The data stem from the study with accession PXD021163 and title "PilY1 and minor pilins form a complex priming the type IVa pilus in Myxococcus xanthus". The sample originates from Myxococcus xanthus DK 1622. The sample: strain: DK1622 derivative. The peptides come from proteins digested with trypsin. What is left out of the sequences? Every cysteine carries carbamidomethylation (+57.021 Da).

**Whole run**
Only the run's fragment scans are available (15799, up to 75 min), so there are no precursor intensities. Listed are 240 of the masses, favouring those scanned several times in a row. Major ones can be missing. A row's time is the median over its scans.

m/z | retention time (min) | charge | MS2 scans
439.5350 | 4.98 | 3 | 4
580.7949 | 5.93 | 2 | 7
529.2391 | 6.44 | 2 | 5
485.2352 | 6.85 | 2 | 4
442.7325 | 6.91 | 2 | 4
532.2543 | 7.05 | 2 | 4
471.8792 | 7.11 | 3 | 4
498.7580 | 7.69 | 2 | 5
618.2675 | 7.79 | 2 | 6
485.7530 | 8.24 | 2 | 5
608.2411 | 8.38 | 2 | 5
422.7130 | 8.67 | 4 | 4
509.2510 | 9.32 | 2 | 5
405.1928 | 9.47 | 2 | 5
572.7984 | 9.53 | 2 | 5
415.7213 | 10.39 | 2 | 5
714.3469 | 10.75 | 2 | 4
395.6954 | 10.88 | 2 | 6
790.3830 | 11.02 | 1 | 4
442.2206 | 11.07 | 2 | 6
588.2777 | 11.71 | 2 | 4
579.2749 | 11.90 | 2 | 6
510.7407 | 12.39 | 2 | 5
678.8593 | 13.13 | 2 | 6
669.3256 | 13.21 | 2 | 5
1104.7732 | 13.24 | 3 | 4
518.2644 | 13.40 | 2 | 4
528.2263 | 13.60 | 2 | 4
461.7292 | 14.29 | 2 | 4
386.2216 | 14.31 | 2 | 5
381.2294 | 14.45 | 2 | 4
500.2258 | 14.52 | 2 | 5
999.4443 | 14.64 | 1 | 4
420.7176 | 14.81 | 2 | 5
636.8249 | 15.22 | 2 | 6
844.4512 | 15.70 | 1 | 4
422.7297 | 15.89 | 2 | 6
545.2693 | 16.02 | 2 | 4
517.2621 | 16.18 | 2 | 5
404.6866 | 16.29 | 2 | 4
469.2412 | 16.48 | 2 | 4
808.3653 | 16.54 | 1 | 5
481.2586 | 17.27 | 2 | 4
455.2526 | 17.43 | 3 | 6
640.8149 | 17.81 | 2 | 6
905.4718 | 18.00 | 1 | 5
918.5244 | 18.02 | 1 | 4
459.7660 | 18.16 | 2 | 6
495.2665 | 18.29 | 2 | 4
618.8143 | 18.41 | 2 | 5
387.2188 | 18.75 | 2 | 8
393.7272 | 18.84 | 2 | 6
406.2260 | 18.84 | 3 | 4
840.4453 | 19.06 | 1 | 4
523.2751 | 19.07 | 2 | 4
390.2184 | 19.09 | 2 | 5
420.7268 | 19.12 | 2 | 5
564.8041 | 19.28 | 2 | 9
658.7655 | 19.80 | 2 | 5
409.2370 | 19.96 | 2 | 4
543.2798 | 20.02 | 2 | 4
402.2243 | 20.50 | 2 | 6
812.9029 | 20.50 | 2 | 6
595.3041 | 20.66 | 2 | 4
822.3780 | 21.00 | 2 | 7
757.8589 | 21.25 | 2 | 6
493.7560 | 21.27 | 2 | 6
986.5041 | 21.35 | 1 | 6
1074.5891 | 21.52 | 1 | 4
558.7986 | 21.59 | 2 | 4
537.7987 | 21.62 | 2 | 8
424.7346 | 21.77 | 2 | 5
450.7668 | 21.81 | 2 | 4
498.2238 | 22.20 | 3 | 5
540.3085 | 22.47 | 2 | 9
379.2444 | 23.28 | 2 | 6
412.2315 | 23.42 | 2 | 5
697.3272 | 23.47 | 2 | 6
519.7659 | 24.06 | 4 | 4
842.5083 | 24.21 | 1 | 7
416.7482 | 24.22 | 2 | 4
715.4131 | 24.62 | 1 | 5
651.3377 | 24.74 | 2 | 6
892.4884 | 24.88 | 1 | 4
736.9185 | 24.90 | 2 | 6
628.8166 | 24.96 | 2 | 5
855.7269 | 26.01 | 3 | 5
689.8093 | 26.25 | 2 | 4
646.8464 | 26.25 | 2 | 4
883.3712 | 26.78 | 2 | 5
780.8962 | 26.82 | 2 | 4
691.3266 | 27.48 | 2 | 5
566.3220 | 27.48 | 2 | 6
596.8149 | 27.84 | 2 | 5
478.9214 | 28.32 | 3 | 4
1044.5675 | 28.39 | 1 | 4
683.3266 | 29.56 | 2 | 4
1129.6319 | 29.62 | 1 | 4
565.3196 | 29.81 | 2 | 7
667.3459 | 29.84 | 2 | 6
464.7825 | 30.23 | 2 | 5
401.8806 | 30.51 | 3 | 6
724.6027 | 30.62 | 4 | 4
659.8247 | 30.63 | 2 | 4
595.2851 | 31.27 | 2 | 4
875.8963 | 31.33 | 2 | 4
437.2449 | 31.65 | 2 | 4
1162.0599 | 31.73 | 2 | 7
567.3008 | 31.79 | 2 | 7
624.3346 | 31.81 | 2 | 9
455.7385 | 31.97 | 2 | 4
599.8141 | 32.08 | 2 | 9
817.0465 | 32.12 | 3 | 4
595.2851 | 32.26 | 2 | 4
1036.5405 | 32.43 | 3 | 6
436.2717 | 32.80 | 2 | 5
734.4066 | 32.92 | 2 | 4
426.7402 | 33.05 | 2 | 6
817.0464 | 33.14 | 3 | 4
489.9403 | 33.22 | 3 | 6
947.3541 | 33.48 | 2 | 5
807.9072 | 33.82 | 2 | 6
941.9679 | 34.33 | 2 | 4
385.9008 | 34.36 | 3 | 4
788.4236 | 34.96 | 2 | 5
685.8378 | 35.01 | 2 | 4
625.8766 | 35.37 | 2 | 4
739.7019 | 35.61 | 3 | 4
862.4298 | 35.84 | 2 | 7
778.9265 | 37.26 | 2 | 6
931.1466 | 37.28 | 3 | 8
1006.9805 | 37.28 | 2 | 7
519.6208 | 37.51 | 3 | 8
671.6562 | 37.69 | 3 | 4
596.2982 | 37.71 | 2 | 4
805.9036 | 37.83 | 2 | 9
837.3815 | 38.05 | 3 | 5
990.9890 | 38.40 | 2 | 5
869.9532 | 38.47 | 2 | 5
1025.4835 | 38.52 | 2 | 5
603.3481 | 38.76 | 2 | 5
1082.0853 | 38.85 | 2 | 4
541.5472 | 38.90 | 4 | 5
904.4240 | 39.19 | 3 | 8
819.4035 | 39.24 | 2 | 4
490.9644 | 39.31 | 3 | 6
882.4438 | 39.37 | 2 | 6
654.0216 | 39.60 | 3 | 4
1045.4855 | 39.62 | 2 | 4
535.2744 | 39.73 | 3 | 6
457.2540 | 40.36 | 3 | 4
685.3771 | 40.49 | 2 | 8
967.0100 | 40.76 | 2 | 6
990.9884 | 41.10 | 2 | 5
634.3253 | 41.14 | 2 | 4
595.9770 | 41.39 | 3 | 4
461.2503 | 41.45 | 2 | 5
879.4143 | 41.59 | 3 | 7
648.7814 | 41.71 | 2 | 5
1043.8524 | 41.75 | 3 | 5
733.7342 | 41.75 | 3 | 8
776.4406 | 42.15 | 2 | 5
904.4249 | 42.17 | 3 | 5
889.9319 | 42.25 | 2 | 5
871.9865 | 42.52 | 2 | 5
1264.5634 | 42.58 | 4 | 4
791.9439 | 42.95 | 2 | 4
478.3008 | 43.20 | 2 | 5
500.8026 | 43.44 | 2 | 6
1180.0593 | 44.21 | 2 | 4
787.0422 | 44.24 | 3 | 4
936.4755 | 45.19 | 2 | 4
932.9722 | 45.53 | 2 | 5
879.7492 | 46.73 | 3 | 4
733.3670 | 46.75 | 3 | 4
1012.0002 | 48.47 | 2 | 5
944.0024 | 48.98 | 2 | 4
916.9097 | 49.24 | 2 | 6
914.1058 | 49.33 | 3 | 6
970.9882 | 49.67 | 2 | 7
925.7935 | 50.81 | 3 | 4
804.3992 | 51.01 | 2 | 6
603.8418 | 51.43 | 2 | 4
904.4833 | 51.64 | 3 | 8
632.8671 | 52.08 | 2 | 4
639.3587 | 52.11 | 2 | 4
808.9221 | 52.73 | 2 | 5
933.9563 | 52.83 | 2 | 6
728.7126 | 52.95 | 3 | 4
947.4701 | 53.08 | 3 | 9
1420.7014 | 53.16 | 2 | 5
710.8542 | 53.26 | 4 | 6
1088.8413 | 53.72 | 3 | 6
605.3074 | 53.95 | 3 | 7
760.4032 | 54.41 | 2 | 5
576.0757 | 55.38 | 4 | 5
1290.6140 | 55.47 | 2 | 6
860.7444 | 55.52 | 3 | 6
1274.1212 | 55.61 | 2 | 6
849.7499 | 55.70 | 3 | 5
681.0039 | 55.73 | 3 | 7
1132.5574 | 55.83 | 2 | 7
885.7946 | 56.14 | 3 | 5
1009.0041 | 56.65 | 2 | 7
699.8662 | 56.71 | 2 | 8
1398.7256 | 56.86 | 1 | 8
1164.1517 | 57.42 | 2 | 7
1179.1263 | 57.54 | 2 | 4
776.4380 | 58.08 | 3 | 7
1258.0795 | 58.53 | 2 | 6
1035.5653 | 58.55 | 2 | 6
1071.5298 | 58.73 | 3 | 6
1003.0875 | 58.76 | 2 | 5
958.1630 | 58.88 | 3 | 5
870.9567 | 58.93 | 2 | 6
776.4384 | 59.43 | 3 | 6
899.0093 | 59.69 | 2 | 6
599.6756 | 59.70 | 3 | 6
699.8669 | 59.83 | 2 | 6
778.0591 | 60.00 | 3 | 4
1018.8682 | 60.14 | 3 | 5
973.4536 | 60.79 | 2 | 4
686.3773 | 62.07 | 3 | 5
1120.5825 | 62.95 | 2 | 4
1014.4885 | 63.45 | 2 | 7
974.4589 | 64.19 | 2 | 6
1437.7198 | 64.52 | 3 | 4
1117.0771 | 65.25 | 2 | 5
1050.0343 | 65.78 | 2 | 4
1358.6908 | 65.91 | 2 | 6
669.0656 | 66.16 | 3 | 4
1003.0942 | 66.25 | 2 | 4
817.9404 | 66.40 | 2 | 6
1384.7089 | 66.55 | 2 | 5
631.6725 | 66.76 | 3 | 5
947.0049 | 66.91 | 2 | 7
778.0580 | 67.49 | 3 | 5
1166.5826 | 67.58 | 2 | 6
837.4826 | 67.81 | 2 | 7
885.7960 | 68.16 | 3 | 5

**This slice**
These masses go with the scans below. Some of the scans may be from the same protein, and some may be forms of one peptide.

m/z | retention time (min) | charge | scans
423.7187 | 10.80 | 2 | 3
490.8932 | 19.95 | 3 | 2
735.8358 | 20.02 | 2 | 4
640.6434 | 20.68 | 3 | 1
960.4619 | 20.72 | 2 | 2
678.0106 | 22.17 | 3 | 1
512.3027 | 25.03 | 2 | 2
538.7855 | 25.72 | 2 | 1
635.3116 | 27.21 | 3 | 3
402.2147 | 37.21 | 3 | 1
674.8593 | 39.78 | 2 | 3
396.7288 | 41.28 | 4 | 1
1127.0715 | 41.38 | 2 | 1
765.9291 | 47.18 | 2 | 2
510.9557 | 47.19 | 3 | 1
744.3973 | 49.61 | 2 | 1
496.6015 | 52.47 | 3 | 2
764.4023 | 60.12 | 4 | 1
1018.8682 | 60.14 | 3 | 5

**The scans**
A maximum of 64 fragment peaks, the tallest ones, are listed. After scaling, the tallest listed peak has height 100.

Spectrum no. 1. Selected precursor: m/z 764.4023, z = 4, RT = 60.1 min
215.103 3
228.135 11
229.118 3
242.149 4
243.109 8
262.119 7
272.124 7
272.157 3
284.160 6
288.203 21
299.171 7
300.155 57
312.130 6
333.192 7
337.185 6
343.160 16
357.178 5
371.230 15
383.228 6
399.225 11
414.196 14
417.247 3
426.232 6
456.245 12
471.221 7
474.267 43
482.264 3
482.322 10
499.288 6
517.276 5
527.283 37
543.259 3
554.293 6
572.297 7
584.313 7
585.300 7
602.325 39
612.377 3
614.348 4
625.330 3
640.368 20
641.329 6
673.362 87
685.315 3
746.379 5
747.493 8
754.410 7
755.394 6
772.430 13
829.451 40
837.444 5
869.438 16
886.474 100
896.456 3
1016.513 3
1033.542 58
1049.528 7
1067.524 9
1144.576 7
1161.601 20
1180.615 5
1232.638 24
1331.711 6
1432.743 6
Leading candidate: ALDVGAINDPTLNQSLTVAQFGGVAQGELR (secure, 99%)
Protein: TIGR04551 family protein (MXAN_5931, Q1CZV5)
Fragment ions: y9 886.474, y6 673.362, y10 1033.542, b3 300.155, y4 474.267, y8 829.451, y5 602.325, b6 527.283, y12 1232.638, y2 288.203, y11 1161.601, b7 640.368, IND internal 343.160, b9 869.438, a4 371.230, AIND internal 414.196, y7 772.430, b5 456.245, b4 399.225, IN internal 228.135, NQ internal 243.109, FGG internal 262.119, b11-18 1049.528, y11-18^2 572.297, b8 754.410, AIN internal 299.171, DVG internal 272.124, y5-18 584.313, y5-17 585.300, y11-17 1144.576, y13 1331.711, y14 1432.743, PTLNQ internal 554.293, a6 499.288, y6^2 337.185, PTLN internal 426.232, PTLNQS internal 641.329, b12 1180.615, y10^2 517.276, GAI internal 242.149, a3 272.157, LD internal 229.118, y3 417.247, y10-17 1016.513, DV internal 215.103

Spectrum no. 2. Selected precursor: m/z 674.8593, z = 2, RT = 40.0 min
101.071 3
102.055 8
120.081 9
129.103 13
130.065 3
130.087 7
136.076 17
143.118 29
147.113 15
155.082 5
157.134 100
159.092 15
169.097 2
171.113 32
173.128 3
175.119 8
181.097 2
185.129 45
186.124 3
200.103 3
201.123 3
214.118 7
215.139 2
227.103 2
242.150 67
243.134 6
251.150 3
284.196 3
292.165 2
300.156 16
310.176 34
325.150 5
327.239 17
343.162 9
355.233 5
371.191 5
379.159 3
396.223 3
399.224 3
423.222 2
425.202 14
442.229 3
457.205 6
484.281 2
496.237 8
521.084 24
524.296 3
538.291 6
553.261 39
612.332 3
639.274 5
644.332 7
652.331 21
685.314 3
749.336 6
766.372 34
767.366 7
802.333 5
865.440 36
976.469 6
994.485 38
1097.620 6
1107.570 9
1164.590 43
Leading candidate: ALGLEVNVGADYK (secure, 99%)
Protein: TIGR04551 family protein (MXAN_5931, Q1CZV5)
Fragment ions: a2 157.134, b3 242.150, b2 185.129, y11 1164.590, y5 553.261, y9 994.485, y8 865.440, y2 310.176, y7 766.372, LG internal 171.113, LG-28 internal 143.118, y6 652.331, a4 327.239, immonium Y 136.076, GLE internal 300.156, y1 147.113, y3 425.202, y1-18 129.103, y10 1107.570, EVN internal 343.162, y4 496.237, immonium E 102.055, VN internal 214.118, y1-17 130.087, LE internal 243.134, y9-18 976.469, b4 355.233, EVN-18 internal 325.150, VN-28 internal 186.124, LGL internal 284.196, GLEV internal 399.224, EVNV internal 442.229, y2-18 292.165, LE-28 internal 215.139, b5 484.281

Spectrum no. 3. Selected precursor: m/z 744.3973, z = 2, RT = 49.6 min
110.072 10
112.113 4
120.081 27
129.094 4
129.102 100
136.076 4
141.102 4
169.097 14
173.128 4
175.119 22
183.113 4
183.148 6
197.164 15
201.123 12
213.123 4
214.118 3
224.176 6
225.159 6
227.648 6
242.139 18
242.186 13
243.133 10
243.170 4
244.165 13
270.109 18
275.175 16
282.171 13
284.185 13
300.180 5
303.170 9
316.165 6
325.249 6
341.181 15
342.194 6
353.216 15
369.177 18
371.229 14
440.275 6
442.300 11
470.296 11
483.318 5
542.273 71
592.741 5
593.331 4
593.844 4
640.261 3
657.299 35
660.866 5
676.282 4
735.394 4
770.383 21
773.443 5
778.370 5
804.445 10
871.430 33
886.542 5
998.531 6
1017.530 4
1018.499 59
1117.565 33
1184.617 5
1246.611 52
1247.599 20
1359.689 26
Leading candidate: KLEVFTLDGYFR (secure, 99%)
Protein: TIGR04551 family protein (MXAN_5931, Q1CZV5)
Fragment ions: y4 542.273, y8 1018.499, y10 1246.611, y5 657.299, y9 1117.565, y7 871.430, immonium F 120.081, y11 1359.689, y1 175.119, y6 770.383, b3-18 353.216, b3 371.229, b2 242.186, a4 442.300, b4 470.296, LE internal 243.133, b2-17 225.159, b2-18 224.176, prec-18^2 735.394, immonium Y 136.076

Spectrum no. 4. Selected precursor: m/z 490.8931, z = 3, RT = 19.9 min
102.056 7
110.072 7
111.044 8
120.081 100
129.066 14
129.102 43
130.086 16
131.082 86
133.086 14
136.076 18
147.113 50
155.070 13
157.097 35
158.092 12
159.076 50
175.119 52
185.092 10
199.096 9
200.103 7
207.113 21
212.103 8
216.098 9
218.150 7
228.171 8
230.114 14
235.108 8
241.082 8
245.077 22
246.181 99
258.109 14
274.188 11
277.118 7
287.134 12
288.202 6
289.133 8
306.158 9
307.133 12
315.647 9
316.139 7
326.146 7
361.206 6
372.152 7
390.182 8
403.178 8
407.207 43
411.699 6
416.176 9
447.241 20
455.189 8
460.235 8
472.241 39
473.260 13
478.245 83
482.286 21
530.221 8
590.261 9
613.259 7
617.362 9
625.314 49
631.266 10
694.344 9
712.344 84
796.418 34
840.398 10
Leading candidate: SAQENTQSFATMR (secure, 99%)
Protein: TIGR04551 family protein (MXAN_5931, Q1CZV5)
Fragment ions: immonium F 120.081, a2 131.082, y6 712.344, y4 478.245, y1 175.119, b2 159.076, y5 625.314, y3 407.207, SF-28 internal 207.113, TQ internal 230.114, QE internal 258.109, b3 287.134, y1-17 158.092, y7 840.398, b6 631.266, NT internal 216.098, y2 306.158, b4 416.176, y4-18 460.235, y3-17 390.182, SF internal 235.108, y2-17 289.133, b5 530.221, TQ-18 internal 212.103, immonium E 102.056, b6-18 613.259, AQ internal 200.103, QEN internal 372.152, y7-18^2 411.699

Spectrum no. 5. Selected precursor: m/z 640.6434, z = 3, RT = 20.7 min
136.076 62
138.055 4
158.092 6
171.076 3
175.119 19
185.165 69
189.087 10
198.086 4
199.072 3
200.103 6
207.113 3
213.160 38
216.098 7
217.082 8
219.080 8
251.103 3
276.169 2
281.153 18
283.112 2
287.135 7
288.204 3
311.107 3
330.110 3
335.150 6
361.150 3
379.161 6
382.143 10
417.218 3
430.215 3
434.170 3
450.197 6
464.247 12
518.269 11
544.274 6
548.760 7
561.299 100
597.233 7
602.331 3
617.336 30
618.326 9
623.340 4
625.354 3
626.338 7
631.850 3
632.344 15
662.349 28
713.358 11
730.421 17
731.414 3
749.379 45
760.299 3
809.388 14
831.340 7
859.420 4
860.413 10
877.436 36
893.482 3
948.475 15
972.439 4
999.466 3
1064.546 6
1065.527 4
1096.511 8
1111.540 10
Leading candidate: VIYSQAM(ox)YAQSTPSTTR (secure, 99%)
Protein: TIGR04551 family protein (MXAN_5931, Q1CZV5)
Fragment ions: y5 561.299, a2 185.165, immonium Y 136.076, y7 749.379, b2 213.160, y8 877.436, b6 662.349, y1 175.119, y5^2 281.153, y9 948.475, b7 809.388, y4 464.247, y8-17 860.413, ST internal 189.087, y10 1111.540, AM(ox)Y internal 382.143, AM(ox) internal 219.080, SQ internal 216.098, SQA internal 287.135, QA internal 200.103, YSQ internal 379.161, YSQA internal 450.197, y1-17 158.092, y5-17 544.274, y8-18 859.420, SQ-18 internal 198.086, YS internal 251.103, ST-18 internal 171.076, SQAM(ox) internal 434.170, y8-18^2 430.215, YSQ-18 internal 361.150, M(ox)Y internal 311.107, y2 276.169, M(ox)Y-28 internal 283.112
Another precursor seems to contribute: SEGNYIVTGANR [z=2] - b2 217.082, y4 417.218, y5 518.269, y6 617.336, y7 730.421, y8 893.482, y10 1064.546

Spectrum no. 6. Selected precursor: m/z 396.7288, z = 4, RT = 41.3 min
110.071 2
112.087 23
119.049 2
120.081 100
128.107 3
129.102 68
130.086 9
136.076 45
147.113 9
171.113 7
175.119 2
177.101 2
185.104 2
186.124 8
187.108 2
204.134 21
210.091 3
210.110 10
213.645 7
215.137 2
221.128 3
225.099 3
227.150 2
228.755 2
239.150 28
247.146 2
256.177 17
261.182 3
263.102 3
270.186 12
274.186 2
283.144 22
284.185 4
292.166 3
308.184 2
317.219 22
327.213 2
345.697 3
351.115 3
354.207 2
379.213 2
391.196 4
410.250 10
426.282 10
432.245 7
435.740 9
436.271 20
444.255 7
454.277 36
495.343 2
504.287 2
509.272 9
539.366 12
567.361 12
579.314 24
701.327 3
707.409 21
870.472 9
Leading candidate: VRPTLFYKFDLGK (secure, 99%)
Protein: TIGR04551 family protein (MXAN_5931, Q1CZV5)
Fragment ions: b2-17^2 120.081, y1-18 129.102, immonium Y 136.076, b4 454.277, b2-17 239.150, y5 579.314, immonium R-17 112.087, y3 317.219, y2 204.134, y6 707.409, b4-18 436.271, b2 256.177, a5 539.366, b5 567.361, a4 426.282, y1 147.113, y7 870.472, y1-17 130.086, y8^2 509.272, y7^2 435.740, y2-18 186.124, LG internal 171.113, y4 432.245, b5^2 284.185, KFD internal 391.196, YK internal 292.166, FD internal 263.102, y6-17^2 345.697, y2-17 187.108, y6^2 354.207, TL internal 215.137

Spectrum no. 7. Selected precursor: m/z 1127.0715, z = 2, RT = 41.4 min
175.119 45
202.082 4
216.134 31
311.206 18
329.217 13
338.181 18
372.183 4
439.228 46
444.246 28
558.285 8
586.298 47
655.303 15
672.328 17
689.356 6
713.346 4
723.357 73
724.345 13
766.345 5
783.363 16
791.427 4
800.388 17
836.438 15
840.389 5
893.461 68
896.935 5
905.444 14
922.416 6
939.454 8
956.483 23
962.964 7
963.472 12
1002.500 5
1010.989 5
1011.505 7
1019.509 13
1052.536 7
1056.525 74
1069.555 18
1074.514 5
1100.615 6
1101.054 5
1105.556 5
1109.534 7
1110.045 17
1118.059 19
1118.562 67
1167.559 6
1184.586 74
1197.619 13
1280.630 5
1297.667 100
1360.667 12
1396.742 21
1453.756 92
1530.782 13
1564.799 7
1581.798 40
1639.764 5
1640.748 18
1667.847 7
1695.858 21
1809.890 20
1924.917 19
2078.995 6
Leading candidate: SKLDNNQGVLQYGLHFTYR (secure, 99%)
Protein: TIGR04551 family protein (MXAN_5931, Q1CZV5)
Fragment ions: y10 1297.667, y12 1453.756, y9 1184.586, y8 1056.525, y5 723.357, y7 893.461, prec-17^2 1118.562, y4 586.298, y3 439.228, y1 175.119, y13 1581.798, b2 216.134, b4 444.246, b9 956.483, y11 1396.742, y14 1695.858, y15 1809.890, prec-18^2 1118.059, y16 1924.917, y2 338.181, b3-18 311.206, b10 1069.555, b6 672.328, b7 800.388, b7-17 783.363, y6 836.438, b6-17 655.303, y15^2 905.444, b11 1197.619, y17^2 1019.509, b3 329.217, b14 1530.782, y16^2 M+1 963.472, b12 1360.667, b5 558.285, b9-17 939.454, y16^2 962.964, y13-17 1564.799, b15 1667.847, b10-17 1052.536, b18 2078.995, y9-17 1167.559, y10-17 1280.630, b8-17 840.389, y17-17^2 1010.989, y15-17^2 896.935

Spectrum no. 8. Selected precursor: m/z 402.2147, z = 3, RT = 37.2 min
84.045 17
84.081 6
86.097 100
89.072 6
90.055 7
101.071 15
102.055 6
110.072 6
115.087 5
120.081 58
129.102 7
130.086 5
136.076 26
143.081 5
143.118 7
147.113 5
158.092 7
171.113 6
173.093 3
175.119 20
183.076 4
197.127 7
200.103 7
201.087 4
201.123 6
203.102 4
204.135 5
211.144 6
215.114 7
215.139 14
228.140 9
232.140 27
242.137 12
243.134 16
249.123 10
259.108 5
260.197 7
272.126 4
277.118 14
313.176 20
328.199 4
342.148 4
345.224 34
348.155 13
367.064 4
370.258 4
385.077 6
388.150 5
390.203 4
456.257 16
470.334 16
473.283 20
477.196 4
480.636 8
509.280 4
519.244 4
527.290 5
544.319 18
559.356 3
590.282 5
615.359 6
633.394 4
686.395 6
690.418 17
Leading candidate: LEFEAAAQLGR (secure, 99%)
Protein: TIGR04551 family protein (MXAN_5931, Q1CZV5)
Fragment ions: immonium L/I 86.097, immonium F 120.081, y3 345.224, y2 232.140, y4 473.283, y1 175.119, y5 544.319, immonium E-18 84.045, y4-17 456.257, b2 243.134, immonium Q 101.071, a2 215.139, EF internal 277.118, FEA internal 348.155, EF-28 internal 249.123, y2-17 215.114, y1-17 158.092, AQ internal 200.103, LG-28 internal 143.118, LG internal 171.113, y6 615.359, y7 686.395, immonium E 102.055, AA-28 internal 115.087, y5-17 527.290, AA internal 143.081, EF-18 internal 259.108, b5 590.282, EA internal 201.087, b3 390.203, b4 519.244, EFEA internal 477.196, y3-17 328.199, EA-18 internal 183.076, EAA internal 272.126, EA-28 internal 173.093

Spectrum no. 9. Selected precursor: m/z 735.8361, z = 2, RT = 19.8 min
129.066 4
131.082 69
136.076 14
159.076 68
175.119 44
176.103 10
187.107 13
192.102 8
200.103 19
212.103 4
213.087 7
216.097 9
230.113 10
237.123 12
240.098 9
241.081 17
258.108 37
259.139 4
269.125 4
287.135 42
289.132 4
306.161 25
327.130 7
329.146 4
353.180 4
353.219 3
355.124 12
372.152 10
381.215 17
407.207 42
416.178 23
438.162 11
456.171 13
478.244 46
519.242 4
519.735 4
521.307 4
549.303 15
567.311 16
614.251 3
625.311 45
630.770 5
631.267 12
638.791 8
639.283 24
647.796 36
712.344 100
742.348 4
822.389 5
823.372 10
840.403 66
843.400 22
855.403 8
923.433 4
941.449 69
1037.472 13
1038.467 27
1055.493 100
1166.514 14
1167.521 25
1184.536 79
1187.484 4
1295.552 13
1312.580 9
The same neutral mass as scan 4, in a different charge state and at about the same time. The peaks in common include scan 4's b6, y1, y2, y3, y4, y5, y6 and y7.
Leading candidate: SAQENTQSFATMR (secure, 99%)
Protein: TIGR04551 family protein (MXAN_5931, Q1CZV5)
Fragment ions: y6 712.344, y9 1055.493, y10 1184.536, y8 941.449, a2 131.082, b2 159.076, y7 840.403, y4 478.244, y5 625.311, y1 175.119, b3 287.135, y3 407.207, QE internal 258.108, y11-18^2 647.796, y9-17 1038.467, y2 306.161, b4 416.178, AQ internal 200.103, b6 631.267, QEN internal 372.152, y7-17 823.372, TQ internal 230.113, QE-18 internal 240.098, NT internal 216.097, y7-18 822.389, TQ-18 internal 212.103, y9-18^2 519.242, AQE internal 329.146, b3-18 269.125, y8-18 923.433, y9-17^2 519.735, y2-17 289.132, a3 259.139

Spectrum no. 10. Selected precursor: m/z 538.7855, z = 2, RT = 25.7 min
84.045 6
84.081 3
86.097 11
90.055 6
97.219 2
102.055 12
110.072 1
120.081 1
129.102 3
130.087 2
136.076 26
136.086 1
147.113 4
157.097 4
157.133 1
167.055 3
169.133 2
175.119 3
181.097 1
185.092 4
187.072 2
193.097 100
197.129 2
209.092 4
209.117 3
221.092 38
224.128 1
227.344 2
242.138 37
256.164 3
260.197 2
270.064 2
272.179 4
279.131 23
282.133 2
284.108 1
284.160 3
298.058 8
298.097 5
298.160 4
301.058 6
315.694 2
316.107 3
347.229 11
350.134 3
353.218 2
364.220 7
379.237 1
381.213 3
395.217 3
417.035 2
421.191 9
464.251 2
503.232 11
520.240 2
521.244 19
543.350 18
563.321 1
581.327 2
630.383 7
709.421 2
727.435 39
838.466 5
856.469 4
Leading candidate: GYEPSPVSLK (secure, 99%)
Protein: EfeO-type cupredoxin-like domain-containing protein (MXAN_5794, Q1D092)
Fragment ions: a2 193.097, y7 727.435, b2 221.092, immonium Y 136.076, y5 543.350, immonium E 102.055, immonium L/I 86.097, y3 347.229, y6 630.383, y7^2 364.220, immonium E-18 84.045, y8-18 838.466, PS internal 185.092, y1 147.113, y5^2 272.179, PS-28 internal 157.097, y1-18 129.102, b3 350.134, PSPV internal 381.213, immonium K-17 84.081, SPV internal 284.160, PV-28 internal 169.133, PV internal 197.129, y2 260.197, y7-18 709.421, PSPVSL internal 581.327, y6^2 315.694, y1-17 130.087

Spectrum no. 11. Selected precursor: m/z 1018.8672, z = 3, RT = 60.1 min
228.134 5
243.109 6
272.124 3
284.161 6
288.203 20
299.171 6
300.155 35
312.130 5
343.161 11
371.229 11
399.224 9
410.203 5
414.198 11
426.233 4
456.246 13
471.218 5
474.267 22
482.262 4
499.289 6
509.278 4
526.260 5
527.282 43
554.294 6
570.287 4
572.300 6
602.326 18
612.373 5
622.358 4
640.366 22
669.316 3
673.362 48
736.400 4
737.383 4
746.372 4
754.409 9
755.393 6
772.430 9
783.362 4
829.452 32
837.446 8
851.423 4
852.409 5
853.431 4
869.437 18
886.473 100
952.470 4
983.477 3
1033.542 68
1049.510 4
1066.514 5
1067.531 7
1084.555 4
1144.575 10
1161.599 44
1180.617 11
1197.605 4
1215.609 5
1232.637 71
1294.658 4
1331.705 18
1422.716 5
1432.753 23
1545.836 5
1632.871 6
Same neutral mass as scan 1, at another charge and at about the same time. The peaks in common include that scan's y7, y8, y9, y10, y11, y12, y13 and y14.
Leading candidate: ALDVGAINDPTLNQSLTVAQFGGVAQGELR (secure, 99%)
Protein: TIGR04551 family protein (MXAN_5931, Q1CZV5)
Fragment ions: y9 886.473, y12 1232.637, y10 1033.542, y6 673.362, y11 1161.599, b6 527.282, b3 300.155, y8 829.452, y14 1432.753, y4 474.267, b7 640.366, y2 288.203, b9 869.437, y5 602.326, y13 1331.705, b5 456.246, IND internal 343.161, AIND internal 414.198, b12 1180.617, a4 371.229, y11-17 1144.575, y7 772.430, b8 754.409, b4 399.224, b11 1067.531, y16 1632.871, PTLNQ internal 554.294, AIN internal 299.171, NQ internal 243.109, a6 499.289, y11-18^2 572.300, b9-17 852.409, y15 1545.836, IN internal 228.134, y12-17 1215.609, a7 612.373, b14 1422.716, b13 1294.658, b8-17 737.383, PTLN internal 426.233, b9-18 851.423, b7-18 622.358, b8-18 736.400, DVG internal 272.124

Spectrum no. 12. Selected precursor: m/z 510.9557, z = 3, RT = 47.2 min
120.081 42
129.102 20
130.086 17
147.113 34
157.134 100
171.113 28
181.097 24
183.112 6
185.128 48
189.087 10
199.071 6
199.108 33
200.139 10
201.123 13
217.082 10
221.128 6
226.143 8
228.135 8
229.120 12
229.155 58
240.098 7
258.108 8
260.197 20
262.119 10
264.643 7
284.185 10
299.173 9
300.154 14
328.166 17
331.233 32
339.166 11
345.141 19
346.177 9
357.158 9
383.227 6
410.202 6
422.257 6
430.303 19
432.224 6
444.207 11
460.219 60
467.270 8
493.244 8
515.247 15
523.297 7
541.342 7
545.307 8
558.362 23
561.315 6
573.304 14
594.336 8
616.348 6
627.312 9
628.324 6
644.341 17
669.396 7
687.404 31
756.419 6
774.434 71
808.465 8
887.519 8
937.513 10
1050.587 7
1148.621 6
Leading candidate: LAPTFNISEQVALK (secure, 99%)
Protein: TIGR04551 family protein (MXAN_5931, Q1CZV5)
Fragment ions: a2 157.134, y7 774.434, PTFN internal 460.219, b2 185.128, immonium F 120.081, y1 147.113, PT internal 199.108, y3 331.233, y6 687.404, VA internal 171.113, PT-18 internal 181.097, y5 558.362, y1-18 129.102, y2 260.197, SEQ internal 345.141, y4 430.303, b6 644.341, y1-17 130.086, PTF-18 internal 328.166, PTFNI internal 573.304, IS internal 201.123, NISE internal 444.207, SE-28 internal 189.087, FN internal 262.119, SE internal 217.082, NI-28 internal 200.139, PTF internal 346.177, QVA internal 299.173, b6-17 627.312, y8 887.519, NI internal 228.135, EQ internal 258.108, EQ-18 internal 240.098, y6-18 669.396, b4 383.227, a6 616.348, SE-18 internal 199.071, y10 1148.621, IS-18 internal 183.112, y7-18 756.419

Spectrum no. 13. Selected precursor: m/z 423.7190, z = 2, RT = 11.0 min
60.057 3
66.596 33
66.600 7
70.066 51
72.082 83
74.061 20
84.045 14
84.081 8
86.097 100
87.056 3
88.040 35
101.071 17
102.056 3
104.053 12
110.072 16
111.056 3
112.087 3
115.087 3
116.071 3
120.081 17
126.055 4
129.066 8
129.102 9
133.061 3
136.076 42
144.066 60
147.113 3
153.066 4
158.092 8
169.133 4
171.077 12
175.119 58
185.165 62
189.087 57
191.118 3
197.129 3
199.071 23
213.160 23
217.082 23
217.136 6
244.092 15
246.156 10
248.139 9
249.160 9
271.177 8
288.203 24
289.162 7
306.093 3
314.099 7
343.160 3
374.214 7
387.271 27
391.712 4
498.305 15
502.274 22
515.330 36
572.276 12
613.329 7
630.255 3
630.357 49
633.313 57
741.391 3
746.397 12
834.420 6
Leading candidate: DTDQVIR (secure, 99%)
Protein: TIGR04551 family protein (MXAN_5931, Q1CZV5)
Fragment ions: immonium L/I 86.097, immonium V 72.082, VI-28 internal 185.165, y1 175.119, a2 189.087, y5 630.357, y4 515.330, a1 88.040, y3 387.271, y2 288.203, VI internal 213.160, b2-18 199.071, b2 217.082, immonium T 74.061, immonium Q 101.071, y4-17 498.305, DQ internal 244.092, immonium Q-17 84.045, y2-17 271.177, y1-17 158.092, b3-18 314.099, y5-17 613.329, DQV internal 343.160, immonium R-17 112.087

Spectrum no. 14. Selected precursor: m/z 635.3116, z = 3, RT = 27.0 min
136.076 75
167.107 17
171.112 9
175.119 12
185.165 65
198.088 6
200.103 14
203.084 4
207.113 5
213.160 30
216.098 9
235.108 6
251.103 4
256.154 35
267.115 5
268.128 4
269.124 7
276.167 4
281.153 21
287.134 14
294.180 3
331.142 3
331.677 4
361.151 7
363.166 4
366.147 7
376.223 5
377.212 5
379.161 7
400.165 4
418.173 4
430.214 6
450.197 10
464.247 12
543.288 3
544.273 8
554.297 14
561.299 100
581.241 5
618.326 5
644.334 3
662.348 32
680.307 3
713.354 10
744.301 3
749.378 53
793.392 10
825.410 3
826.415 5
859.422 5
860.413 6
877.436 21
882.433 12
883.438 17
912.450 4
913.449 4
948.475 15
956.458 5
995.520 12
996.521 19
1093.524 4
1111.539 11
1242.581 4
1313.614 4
Against scan 5, this peptide measures about 16.00 Da lighter. Recurring here: scan 5's y2, y4, y5, y5^2, y7, y8, y9 and y10. Shifted by that mass: that scan's b7 to 793.392.
Leading candidate: VIYSQAMYAQSTPSTTR (secure, 99%)
Protein: TIGR04551 family protein (MXAN_5931, Q1CZV5)
Fragment ions: y5 561.299, immonium Y 136.076, a2 185.165, y7 749.378, b6 662.348, b2 213.160, y5^2 281.153, y8 877.436, y9 948.475, QA internal 200.103, SQA internal 287.134, y4 464.247, y1 175.119, y10 1111.539, b7 793.392, YSQA internal 450.197, SQ internal 216.098, y5-17 544.273, YSQ internal 379.161, AMY internal 366.147, YSQ-18 internal 361.151, SQA-18 internal 269.124, y8-17 860.413, SQ-18 internal 198.088, YA internal 235.108, y8-18^2 430.214, b3 376.223, y3 377.212, y8-18 859.422, YA-28 internal 207.113, b8 956.458, y12 1313.614, b11 1242.581, y6^2 331.677, AM internal 203.084, y10-18 1093.524, YS internal 251.103, SQAM internal 418.173, YAQ internal 363.166, y2 276.167, QAM internal 331.142, b6-18 644.334, y5-18 543.288

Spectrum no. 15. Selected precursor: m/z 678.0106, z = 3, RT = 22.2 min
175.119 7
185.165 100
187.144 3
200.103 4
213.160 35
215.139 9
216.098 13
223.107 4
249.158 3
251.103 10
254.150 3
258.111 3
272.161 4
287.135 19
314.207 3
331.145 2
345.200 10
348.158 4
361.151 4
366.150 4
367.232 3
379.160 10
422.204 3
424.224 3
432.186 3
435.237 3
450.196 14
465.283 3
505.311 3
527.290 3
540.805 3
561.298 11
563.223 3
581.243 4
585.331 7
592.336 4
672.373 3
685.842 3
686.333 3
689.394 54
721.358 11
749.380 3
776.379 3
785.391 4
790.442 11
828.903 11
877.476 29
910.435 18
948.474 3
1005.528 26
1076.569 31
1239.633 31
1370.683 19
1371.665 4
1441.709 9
Relative to scan 14, this peptide measures about 128.10 Da heavier. Recurring here: that scan's b2. Shifted by that mass, divided by the ion's charge: scan 14's y3 to 505.311 (y4 here), y4 to 592.336 (y5 here), y5 to 689.394 (y6 here), y5^2 to 345.200 (y6^2 here), y7 to 877.476 (y8 here).
Leading candidate: VIYSQAMYAQSTPSTTRK (secure, 99%)
Protein: TIGR04551 family protein (MXAN_5931, Q1CZV5)
Fragment ions: a2 185.165, y6 689.394, b2 213.160, y11 1239.633, y10 1076.569, y8 877.476, y9 1005.528, y12 1370.683, SQA internal 287.135, y16^2 910.435, YSQA internal 450.196, SQ internal 216.098, y7 790.442, y15^2 828.903, y13^2 721.358, y6^2 345.200, YS internal 251.103, YSQ internal 379.160, y13 1441.709, YS-28 internal 223.107, y5 592.336, QA internal 200.103, AMY internal 366.150, YSQ-18 internal 361.151, y14^2 785.391, y12^2 685.842, y4 505.311, y6-17 672.373, QAM internal 331.145

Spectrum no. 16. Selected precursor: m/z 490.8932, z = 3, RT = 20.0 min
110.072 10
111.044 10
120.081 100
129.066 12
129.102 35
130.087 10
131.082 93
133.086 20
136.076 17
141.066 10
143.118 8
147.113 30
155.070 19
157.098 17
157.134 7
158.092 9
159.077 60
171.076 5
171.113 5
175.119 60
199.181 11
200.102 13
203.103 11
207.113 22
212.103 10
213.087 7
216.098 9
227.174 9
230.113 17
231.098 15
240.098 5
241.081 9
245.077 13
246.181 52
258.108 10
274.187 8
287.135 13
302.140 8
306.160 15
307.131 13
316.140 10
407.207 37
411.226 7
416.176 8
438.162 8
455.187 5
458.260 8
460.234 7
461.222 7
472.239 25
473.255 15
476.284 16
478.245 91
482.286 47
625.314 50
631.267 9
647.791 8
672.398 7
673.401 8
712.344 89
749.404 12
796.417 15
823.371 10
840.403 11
The same neutral mass as scan 9, in a different charge state and at about the same time. The peaks in common include scan 9's b6, y1, y2, y3, y4, y5, y6 and y7.
Leading candidate: SAQENTQSFATMR (secure, 99%)
Protein: TIGR04551 family protein (MXAN_5931, Q1CZV5)
Fragment ions: immonium F 120.081, a2 131.082, y4 478.245, y6 712.344, y1 175.119, b2 159.077, y5 625.314, y3 407.207, TQ internal 230.113, y2 306.160, AQ internal 200.102, b3 287.135, y7 840.403, b2-18 141.066, QE internal 258.108, y7-17 823.371, TQ-18 internal 212.103, y1-17 158.092, NT internal 216.098, b6 631.267, y11-18^2 647.791, b4 416.176, y4-17 461.222, y4-18 460.234, QE-18 internal 240.098

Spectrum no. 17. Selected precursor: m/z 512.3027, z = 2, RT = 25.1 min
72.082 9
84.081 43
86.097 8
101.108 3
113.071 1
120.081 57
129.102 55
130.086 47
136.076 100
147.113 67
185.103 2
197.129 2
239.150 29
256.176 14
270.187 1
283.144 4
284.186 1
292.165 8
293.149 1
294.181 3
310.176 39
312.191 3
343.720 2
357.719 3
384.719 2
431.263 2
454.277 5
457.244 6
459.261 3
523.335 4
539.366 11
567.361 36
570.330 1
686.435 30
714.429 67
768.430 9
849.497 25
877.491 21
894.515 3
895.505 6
Compared with scan 6, the neutral mass is about 560.30 Da lighter. The peaks in common include that scan's b2, b4, b5, b5^2 and y1. Shifted by that mass: that scan's y7 to 310.176 (y2 here).
Leading candidate: VRPTLFYK (secure, 99%)
Protein: TIGR04551 family protein (MXAN_5931, Q1CZV5)
Fragment ions: immonium Y 136.076, b6 714.429, y1 147.113, immonium F 120.081, y1-18 129.102, y1-17 130.086, immonium K-17 84.081, y2 310.176, b5 567.361, a6 686.435, b2-17 239.150, a7 849.497, b7 877.491, b2 256.176, a5 539.366, y6 768.430, immonium V 72.082, immonium L/I 86.097, y2-18 292.165, y3 457.244, b4 454.277, PTL internal 312.191, immonium K 101.108, b6^2 357.719, PTL-18 internal 294.181, PTLF internal 459.261, y6^2 384.719, b5^2 284.186, y2-17 293.149, y4 570.330

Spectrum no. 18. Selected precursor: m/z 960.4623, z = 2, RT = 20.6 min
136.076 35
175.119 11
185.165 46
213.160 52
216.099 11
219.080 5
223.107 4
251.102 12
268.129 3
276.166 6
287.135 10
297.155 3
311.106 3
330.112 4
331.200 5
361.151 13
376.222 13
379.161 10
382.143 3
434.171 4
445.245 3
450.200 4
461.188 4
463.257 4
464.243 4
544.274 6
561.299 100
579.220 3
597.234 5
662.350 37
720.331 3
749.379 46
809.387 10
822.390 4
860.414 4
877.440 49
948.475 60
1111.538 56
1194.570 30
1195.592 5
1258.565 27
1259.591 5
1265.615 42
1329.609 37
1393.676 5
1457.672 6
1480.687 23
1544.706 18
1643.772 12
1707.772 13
The same neutral mass as scan 5, in a different charge state and at about the same time. Shared peaks include scan 5's y1, y2, y4, y5, y7, y8, y9 and y10.
Leading candidate: VIYSQAM(ox)YAQSTPSTTR (secure, 99%)
Protein: TIGR04551 family protein (MXAN_5931, Q1CZV5)
Fragment ions: y5 561.299, y9 948.475, y10 1111.538, b2 213.160, y8 877.440, y7 749.379, a2 185.165, y12-64 1265.615, b6 662.350, y12 1329.609, immonium Y 136.076, y11-64 1194.570, y14 1544.706, y15 1707.772, b3 376.222, YSQ-18 internal 361.151, y15-64 1643.772, YS internal 251.102, y1 175.119, SQ internal 216.099, SQA internal 287.135, b7 809.387, YSQ internal 379.161, y13 1457.672, y5-17 544.274, y2 276.166, AM(ox) internal 219.080, y13-64 1393.676, YSQA internal 450.200, b4 463.257, y8-17 860.414, SQAM(ox) internal 434.171, y4 464.243, YS-28 internal 223.107, AM(ox)Y internal 382.143, y13-18^2 720.331, M(ox)Y internal 311.106, b4-18 445.245

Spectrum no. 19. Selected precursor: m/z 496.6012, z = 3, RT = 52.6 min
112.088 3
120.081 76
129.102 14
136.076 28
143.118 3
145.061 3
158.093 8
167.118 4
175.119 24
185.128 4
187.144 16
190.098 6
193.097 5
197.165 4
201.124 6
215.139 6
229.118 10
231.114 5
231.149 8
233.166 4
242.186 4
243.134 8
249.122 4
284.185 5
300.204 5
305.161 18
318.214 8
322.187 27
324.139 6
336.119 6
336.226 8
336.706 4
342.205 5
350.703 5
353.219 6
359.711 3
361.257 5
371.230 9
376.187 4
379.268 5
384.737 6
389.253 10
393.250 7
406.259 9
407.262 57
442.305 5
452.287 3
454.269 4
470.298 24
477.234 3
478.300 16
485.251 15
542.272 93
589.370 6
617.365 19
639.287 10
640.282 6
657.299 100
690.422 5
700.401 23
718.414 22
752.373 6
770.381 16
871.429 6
Same neutral mass as scan 3, at another charge, but 3 min later. Recurring here: that scan's b2, b3, b4, y1, y4, y5, y6 and y7.
Leading candidate: KLEVFTLDGYFR (secure, 99%)
Protein: TIGR04551 family protein (MXAN_5931, Q1CZV5)
Fragment ions: y5 657.299, y4 542.272, immonium F 120.081, immonium Y 136.076, y2 322.187, b4 470.298, y1 175.119, b6-18 700.401, b6 718.414, b5 617.365, y2-17 305.161, y6 770.381, TL-28 internal 187.144, y3 485.251, y5-18 639.287, EV internal 229.118, b3 371.230, y1-17 158.093, LE internal 243.134, DGY internal 336.119, y6-18 752.373, EV-28 internal 201.124, y7 871.429, TL internal 215.139, b3-18 353.219, a5 589.370, FT-18 internal 231.114, b6-18^2 350.703, LEV internal 342.205, a4 442.305, a6 690.422, EVF internal 376.187, FT internal 249.122, b2 242.186, EVFT internal 477.234, b6^2 359.711, b4-18 452.287, immonium R-17 112.088

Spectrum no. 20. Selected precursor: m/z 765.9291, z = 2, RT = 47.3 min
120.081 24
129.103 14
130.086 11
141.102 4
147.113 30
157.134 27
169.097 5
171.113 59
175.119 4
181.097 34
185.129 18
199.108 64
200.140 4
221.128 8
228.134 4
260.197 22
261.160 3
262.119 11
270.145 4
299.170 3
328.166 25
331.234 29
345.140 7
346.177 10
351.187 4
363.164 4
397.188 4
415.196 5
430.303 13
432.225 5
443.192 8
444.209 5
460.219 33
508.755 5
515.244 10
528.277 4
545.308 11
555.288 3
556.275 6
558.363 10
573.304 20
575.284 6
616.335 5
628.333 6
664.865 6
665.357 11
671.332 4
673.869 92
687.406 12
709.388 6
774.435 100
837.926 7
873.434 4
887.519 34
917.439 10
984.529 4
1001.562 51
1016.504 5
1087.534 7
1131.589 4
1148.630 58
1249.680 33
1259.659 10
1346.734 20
Same neutral mass as scan 12, at another charge and at about the same time. The peaks in common include that scan's y2, y3, y4, y5, y6, y7, y8 and y10.
Leading candidate: LAPTFNISEQVALK (secure, 99%)
Protein: TIGR04551 family protein (MXAN_5931, Q1CZV5)
Fragment ions: y7 774.435, y12^2 673.869, PT internal 199.108, VA internal 171.113, y10 1148.630, y9 1001.562, PT-18 internal 181.097, y8 887.519, PTFN internal 460.219, y11 1249.680, y1 147.113, y3 331.234, a2 157.134, PTF-18 internal 328.166, immonium F 120.081, y2 260.197, PTFNI internal 573.304, y12 1346.734, b2 185.129, y1-18 129.103, y4 430.303, y6 687.406, y1-17 130.086, FN internal 262.119, y12-17^2 665.357, y5 558.363, PTF internal 346.177, SEQ internal 345.140, y12-18^2 664.865, y13^2 709.388, NISE internal 444.209, y11-18^2 616.335, AP internal 169.097, y9-17 984.529, TFN internal 363.164, NI internal 228.134, AP-28 internal 141.102, NI-28 internal 200.140, APT internal 270.145, QVA internal 299.170

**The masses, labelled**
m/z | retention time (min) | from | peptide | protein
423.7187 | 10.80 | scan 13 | DTDQVIR | TIGR04551 family protein (Q1CZV5)
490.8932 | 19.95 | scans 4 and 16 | SAQENTQSFATMR | TIGR04551 family protein (Q1CZV5)
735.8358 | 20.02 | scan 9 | SAQENTQSFATMR | TIGR04551 family protein (Q1CZV5)
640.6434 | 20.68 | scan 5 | VIYSQAM(ox)YAQSTPSTTR | TIGR04551 family protein (Q1CZV5)
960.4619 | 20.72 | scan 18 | VIYSQAM(ox)YAQSTPSTTR | TIGR04551 family protein (Q1CZV5)
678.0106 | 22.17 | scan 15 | VIYSQAMYAQSTPSTTRK | TIGR04551 family protein (Q1CZV5)
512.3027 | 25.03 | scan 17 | VRPTLFYK | TIGR04551 family protein (Q1CZV5)
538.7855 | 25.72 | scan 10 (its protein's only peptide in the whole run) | GYEPSPVSLK | EfeO-type cupredoxin-like domain-containing protein (Q1D092) (rests on one peptide)
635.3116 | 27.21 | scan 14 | VIYSQAMYAQSTPSTTR | TIGR04551 family protein (Q1CZV5)
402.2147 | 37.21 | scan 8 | LEFEAAAQLGR | TIGR04551 family protein (Q1CZV5)
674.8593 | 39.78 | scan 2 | ALGLEVNVGADYK | TIGR04551 family protein (Q1CZV5)
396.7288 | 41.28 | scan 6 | VRPTLFYKFDLGK | TIGR04551 family protein (Q1CZV5)
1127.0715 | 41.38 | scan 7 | SKLDNNQGVLQYGLHFTYR | TIGR04551 family protein (Q1CZV5)
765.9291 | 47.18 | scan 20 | LAPTFNISEQVALK | TIGR04551 family protein (Q1CZV5)
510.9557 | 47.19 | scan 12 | LAPTFNISEQVALK | TIGR04551 family protein (Q1CZV5)
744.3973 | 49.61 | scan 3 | KLEVFTLDGYFR | TIGR04551 family protein (Q1CZV5)
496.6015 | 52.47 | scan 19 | KLEVFTLDGYFR | TIGR04551 family protein (Q1CZV5)
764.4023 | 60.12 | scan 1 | ALDVGAINDPTLNQSLTVAQFGGVAQGELR | TIGR04551 family protein (Q1CZV5)
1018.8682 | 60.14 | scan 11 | ALDVGAINDPTLNQSLTVAQFGGVAQGELR | TIGR04551 family protein (Q1CZV5)

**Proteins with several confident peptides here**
- Scans 1, 2, 3, 4, 5, 6, 7, 8, 9, 11, 12, 13, 14, 15, 16, 17, 18, 19 and 20: 12 peptides of TIGR04551 family protein (MXAN_5931, Q1CZV5). These scans cover residues 168-192, 205-217, 220-233, 379-404, 445-455, 460-489 and 596-626 of its 671 residues.